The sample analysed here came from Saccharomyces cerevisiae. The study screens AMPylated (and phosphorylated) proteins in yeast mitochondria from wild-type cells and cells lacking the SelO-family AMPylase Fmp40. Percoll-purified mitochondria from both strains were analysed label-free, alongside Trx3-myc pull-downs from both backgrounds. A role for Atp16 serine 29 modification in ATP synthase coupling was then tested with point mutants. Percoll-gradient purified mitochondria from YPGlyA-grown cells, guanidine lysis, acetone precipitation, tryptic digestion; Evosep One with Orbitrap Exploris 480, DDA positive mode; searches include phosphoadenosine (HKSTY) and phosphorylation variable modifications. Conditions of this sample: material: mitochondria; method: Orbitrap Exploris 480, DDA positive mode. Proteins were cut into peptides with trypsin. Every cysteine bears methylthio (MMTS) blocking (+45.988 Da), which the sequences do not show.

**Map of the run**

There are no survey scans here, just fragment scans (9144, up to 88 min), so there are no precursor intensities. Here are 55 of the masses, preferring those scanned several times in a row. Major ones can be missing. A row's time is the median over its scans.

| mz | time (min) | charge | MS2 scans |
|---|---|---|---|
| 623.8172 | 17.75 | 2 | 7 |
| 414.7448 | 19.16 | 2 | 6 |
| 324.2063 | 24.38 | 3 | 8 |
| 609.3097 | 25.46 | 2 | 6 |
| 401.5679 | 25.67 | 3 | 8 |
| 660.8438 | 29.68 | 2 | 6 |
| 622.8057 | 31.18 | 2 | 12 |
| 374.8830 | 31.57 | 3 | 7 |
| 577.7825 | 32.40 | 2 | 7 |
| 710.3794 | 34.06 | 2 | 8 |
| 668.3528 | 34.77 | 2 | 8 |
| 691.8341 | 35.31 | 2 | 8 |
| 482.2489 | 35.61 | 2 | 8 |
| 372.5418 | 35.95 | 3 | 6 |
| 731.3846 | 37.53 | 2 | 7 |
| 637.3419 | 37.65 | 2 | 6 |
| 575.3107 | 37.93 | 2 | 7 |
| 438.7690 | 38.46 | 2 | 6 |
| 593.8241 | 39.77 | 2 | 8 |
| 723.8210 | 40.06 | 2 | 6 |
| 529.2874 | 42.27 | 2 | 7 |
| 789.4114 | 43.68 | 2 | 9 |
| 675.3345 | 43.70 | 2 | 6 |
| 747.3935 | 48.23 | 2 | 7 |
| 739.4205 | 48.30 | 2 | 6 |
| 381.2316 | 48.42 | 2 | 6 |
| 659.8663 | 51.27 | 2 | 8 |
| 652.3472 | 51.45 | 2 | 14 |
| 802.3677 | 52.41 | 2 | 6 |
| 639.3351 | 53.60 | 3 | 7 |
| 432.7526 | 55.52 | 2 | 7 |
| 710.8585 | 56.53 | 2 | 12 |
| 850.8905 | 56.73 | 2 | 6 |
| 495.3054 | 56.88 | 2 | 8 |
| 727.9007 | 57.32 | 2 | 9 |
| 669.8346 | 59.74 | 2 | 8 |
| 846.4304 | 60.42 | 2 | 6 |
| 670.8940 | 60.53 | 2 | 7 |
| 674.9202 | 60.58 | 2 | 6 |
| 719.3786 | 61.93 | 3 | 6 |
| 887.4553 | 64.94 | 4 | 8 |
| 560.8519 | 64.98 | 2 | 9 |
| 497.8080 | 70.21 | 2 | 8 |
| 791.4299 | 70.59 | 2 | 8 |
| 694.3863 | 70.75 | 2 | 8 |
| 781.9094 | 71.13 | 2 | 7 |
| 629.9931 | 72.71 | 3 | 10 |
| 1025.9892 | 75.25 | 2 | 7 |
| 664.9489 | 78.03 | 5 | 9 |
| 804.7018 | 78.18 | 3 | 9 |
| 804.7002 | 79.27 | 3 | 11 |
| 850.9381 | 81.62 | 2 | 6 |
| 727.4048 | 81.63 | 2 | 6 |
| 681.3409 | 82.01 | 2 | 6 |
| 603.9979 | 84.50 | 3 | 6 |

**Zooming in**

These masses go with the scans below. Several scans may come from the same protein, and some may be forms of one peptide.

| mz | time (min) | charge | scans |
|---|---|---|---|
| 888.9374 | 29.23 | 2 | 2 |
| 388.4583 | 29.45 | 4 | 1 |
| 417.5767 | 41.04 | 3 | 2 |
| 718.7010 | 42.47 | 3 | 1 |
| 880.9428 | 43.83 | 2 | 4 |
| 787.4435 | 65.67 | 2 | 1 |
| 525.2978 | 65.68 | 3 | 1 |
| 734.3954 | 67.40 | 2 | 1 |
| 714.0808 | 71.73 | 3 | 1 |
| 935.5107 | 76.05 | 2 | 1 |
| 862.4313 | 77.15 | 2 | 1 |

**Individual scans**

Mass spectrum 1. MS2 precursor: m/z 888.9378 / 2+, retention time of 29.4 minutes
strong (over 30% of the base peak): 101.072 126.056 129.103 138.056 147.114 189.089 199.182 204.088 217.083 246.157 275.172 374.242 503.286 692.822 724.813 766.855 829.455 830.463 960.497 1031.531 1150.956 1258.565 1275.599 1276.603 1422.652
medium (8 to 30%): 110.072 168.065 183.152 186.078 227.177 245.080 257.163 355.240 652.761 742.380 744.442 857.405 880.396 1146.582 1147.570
Candidate peptides:
1. LIQM[Oxidation]EDATDQIEVQK [almost certain]
Marked peaks: 199.182 = a2, 766.855 = y13-H2O^2, 101.072 = imm Q, 503.286 = y4, 1276.603 = y11 M+1, 275.172 = y2, 960.497 = y8, 129.103 = y1-H2O, 374.242 = y3, 1275.599 = y11, 1031.531 = y9, 1258.565 = y11-NH3, 1422.652 = y12, 147.114 = y1, 227.177 = b2, 744.442 = y6, 1146.582 = y10, 257.163 = y2-H2O, 355.240 = b3

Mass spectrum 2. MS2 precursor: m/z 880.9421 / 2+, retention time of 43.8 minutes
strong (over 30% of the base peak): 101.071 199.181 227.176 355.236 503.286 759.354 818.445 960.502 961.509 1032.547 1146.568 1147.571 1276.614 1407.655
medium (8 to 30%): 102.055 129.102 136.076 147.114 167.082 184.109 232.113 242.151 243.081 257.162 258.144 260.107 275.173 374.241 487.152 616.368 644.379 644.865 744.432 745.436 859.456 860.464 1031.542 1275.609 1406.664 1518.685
Compared with scan 1, this peptide measures about 15.99 Da lighter. Shared peaks include that scan's y2, y3, y4, y6, y8, y9, y10 and y11. Moved by the same mass: that scan's y12 to 1406.664.
Candidate peptides:
1. LIQMEDATDQIEVQK [almost certain]
Marked peaks: 199.181 = a2, 101.071 = imm Q, 355.236 = b3, 503.286 = y4, 227.176 = b2, 759.354 = y13-NH3^2, 961.509 = y8 M+1, 960.502 = y8, 1146.568 = y10, 275.173 = y2, 374.241 = y3, 1275.609 = y11, 258.144 = y2-NH3, 147.114 = y1, 1031.542 = y9, 859.456 = y7, 242.151 = IQ internal, 232.113 = QM-CO internal, 1406.664 = y12, 260.107 = QM internal, 744.432 = y6, 257.162 = y2-H2O, 616.368 = y5, 129.102 = y1-H2O, 102.055 = imm E

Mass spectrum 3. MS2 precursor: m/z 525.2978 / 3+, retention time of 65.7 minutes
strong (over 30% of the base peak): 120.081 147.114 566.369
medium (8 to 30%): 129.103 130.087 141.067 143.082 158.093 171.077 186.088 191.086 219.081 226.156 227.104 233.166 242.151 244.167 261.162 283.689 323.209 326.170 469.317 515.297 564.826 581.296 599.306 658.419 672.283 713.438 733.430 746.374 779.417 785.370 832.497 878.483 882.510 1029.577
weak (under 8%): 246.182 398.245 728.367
Candidate peptides:
1. NAFIVFSHGDLIIK [almost certain]
Marked peaks: 120.081 = imm F, 147.114 = y1, 158.093 = a2, 129.103 = y1-H2O, 130.087 = y1-NH3, 233.166 = FI-CO internal, 564.826 = y10^2, 515.297 = y9^2, 186.088 = b2, 882.510 = y8, 261.162 = FI internal, 1029.577 = y9, 779.417 = b7, 658.419 = y6, 398.245 = y7^2

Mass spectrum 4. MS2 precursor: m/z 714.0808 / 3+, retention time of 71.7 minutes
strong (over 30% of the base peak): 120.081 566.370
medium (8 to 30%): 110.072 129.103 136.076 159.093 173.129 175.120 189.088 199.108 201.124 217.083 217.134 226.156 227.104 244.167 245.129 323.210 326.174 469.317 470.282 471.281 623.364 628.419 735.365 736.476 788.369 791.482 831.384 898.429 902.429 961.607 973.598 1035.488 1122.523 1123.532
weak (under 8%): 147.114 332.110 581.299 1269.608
Candidate peptides:
1. QRPAGLLISNEGLYGVALLR [about even]
Marked peaks: 136.076 = imm Y, 791.482 = y7, 175.120 = y1, 628.419 = y6, 623.364 = b6

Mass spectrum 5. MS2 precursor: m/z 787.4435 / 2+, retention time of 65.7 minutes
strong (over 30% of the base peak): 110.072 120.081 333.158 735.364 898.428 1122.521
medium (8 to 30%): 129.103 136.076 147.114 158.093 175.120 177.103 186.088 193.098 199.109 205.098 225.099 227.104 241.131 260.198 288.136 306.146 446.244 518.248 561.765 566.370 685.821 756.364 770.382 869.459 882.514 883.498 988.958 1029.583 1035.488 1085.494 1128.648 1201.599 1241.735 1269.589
Same neutral mass as scan 3, in a different charge state and at about the same time. Recurring here: scan 3's b2, y1, y8 and y9.
Candidate peptides:
1. NAFIVFSHGDLIIK [almost certain]
Marked peaks: 120.081 = imm F, 333.158 = b3, 110.072 = imm H, 1128.648 = y10, 1029.583 = y9, 186.088 = b2, 158.093 = a2, 147.114 = y1, 882.514 = y8, 129.103 = y1-H2O, 446.244 = b4, 1241.735 = y11, 260.198 = y2, 1201.599 = b11, 225.099 = SH internal

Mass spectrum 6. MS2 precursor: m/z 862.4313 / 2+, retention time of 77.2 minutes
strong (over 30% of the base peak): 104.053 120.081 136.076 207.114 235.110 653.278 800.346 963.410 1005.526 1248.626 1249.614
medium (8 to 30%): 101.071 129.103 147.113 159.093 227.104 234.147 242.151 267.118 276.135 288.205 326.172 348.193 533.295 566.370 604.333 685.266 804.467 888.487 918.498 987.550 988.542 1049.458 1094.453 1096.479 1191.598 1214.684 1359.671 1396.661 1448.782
Candidate peptides:
1. SFLQGWSNSLAGELSK [highly likely]
Marked peaks: 120.081 = imm F, 235.110 = b2, 207.114 = a2, 1248.626 = y12, 1005.526 = y10, 533.295 = y5, 604.333 = y6, 129.103 = y1-H2O, 242.151 = LQ internal, 1191.598 = b11, 101.071 = imm Q, 348.193 = b3, 147.113 = y1, 234.147 = y2, 918.498 = y9, 159.093 = imm W, 1359.671 = y13-NH3

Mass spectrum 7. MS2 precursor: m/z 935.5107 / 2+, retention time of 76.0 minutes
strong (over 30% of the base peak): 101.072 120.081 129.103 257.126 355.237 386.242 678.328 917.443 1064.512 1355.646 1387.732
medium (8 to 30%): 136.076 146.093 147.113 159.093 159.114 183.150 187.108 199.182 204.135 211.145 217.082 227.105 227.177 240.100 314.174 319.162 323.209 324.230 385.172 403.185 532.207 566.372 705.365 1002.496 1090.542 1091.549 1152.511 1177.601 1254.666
Candidate peptides:
1. ILQQPLLFPDGFDPAAK [almost certain]
Marked peaks: 917.443 = y9, 1387.732 = y13, 120.081 = imm F, 386.242 = y4, 1064.512 = y10, 101.072 = imm Q, 129.103 = y1-H2O, 355.237 = b3, 705.365 = y7, 147.113 = y1, 227.177 = b2, 199.182 = a2, 1177.601 = y11, 532.207 = PDGFD internal, 324.230 = PLL internal

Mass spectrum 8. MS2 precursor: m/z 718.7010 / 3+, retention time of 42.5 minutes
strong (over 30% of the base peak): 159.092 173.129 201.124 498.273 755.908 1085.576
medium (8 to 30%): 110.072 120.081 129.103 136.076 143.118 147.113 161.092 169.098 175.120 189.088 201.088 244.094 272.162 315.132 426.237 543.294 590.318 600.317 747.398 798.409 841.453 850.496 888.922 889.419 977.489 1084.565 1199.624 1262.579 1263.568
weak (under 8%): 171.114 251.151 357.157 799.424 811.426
Candidate peptides:
1. SLAENEPTLNPFTNKPPER [highly likely]
Marked peaks: 755.908 = y13^2, 173.129 = a2, 1085.576 = y9, 201.124 = b2, 498.273 = y4, 1199.624 = y10, 543.294 = y9^2, 272.162 = b3, 201.088 = AE internal, 244.094 = EN internal, 600.317 = y10^2, 747.398 = y13-NH3^2, 426.237 = PTLN internal, 120.081 = imm F, 841.453 = y7, 175.120 = y1, 977.489 = y17^2, 315.132 = AEN internal, 811.426 = y14-H2O^2

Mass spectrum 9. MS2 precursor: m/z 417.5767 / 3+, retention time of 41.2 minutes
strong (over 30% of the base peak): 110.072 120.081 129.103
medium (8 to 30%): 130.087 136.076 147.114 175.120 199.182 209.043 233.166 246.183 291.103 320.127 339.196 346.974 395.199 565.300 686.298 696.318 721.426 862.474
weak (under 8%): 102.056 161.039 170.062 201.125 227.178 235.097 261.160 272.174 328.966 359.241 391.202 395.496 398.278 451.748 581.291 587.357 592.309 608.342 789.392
Candidate peptides: not identified

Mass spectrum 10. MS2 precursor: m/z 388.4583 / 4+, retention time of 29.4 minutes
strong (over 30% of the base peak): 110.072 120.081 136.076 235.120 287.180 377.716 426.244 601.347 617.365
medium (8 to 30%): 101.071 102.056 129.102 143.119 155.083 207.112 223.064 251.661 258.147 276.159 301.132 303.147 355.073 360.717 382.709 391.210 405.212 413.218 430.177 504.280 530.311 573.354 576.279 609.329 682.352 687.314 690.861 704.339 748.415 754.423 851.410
Candidate peptides:
1. VAYRPLFQYHEK [almost certain]
Marked peaks: 120.081 = imm F, 136.076 = imm Y, 110.072 = imm H, 576.279 = y4, 413.218 = y3, 687.314 = y5-NH3, 143.119 = a2, 530.311 = YRPL internal, 101.071 = imm Q, 690.861 = y10^2, 704.339 = y5, 207.112 = y3^2, 391.210 = AYR internal, 129.102 = y1-H2O, 301.132 = YH internal, 276.159 = y2, 609.329 = y9^2, 430.177 = YHE internal, 851.410 = y6, 102.056 = imm E, 258.147 = y2-H2O, 682.352 = y10-NH3^2

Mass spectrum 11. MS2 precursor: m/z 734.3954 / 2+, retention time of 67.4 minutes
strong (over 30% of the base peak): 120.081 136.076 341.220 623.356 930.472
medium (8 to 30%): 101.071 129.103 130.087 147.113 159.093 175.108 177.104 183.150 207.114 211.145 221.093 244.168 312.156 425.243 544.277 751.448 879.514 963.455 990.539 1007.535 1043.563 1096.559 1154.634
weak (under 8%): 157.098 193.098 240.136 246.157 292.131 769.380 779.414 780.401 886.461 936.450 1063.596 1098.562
Candidate peptides:
1. VDPIIPVPEFDAR [highly likely]
Marked peaks: 120.081 = imm F, 930.472 = y8, 312.156 = b3, 1043.563 = y9, 425.243 = b4, 246.157 = y2

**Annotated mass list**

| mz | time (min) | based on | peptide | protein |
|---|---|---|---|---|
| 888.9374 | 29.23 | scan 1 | LIQM[Oxidation]EDATDQIEVQK | VPH1 |
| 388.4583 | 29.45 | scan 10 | VAYRPLFQYHEK | PAN5 |
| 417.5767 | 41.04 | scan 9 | unknown | - |
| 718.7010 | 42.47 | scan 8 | SLAENEPTLNPFTNKPPER | IBA57 |
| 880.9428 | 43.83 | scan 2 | LIQMEDATDQIEVQK | VPH1 |
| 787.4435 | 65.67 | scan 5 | NAFIVFSHGDLIIK | VPH1 |
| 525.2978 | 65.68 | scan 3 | NAFIVFSHGDLIIK | VPH1 |
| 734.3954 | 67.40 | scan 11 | VDPIIPVPEFDAR | IBA57 |
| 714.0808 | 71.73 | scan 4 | QRPAGLLISNEGLYGVALLR (uncertain) | IBA57, if the peptide is right |
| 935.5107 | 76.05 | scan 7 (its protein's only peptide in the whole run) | ILQQPLLFPDGFDPAAK | YPK2 (rests on one peptide) |
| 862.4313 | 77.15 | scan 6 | SFLQGWSNSLAGELSK | IFA38 |

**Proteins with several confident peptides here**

- Scans 1, 2, 3 and 5: 2 peptides of V-type proton ATPase subunit a, vacuolar isoform (VPH1, P32563). These scans cover residues 121-135 and 234-247 of its 840 residues.
- Scans 8 and 11: 2 peptides of Iron-sulfur cluster assembly factor IBA57, mitochondrial (IBA57, P47158). These scans cover residues 101-113 and 408-426 of its 497 residues. Scan 4 may belong here too.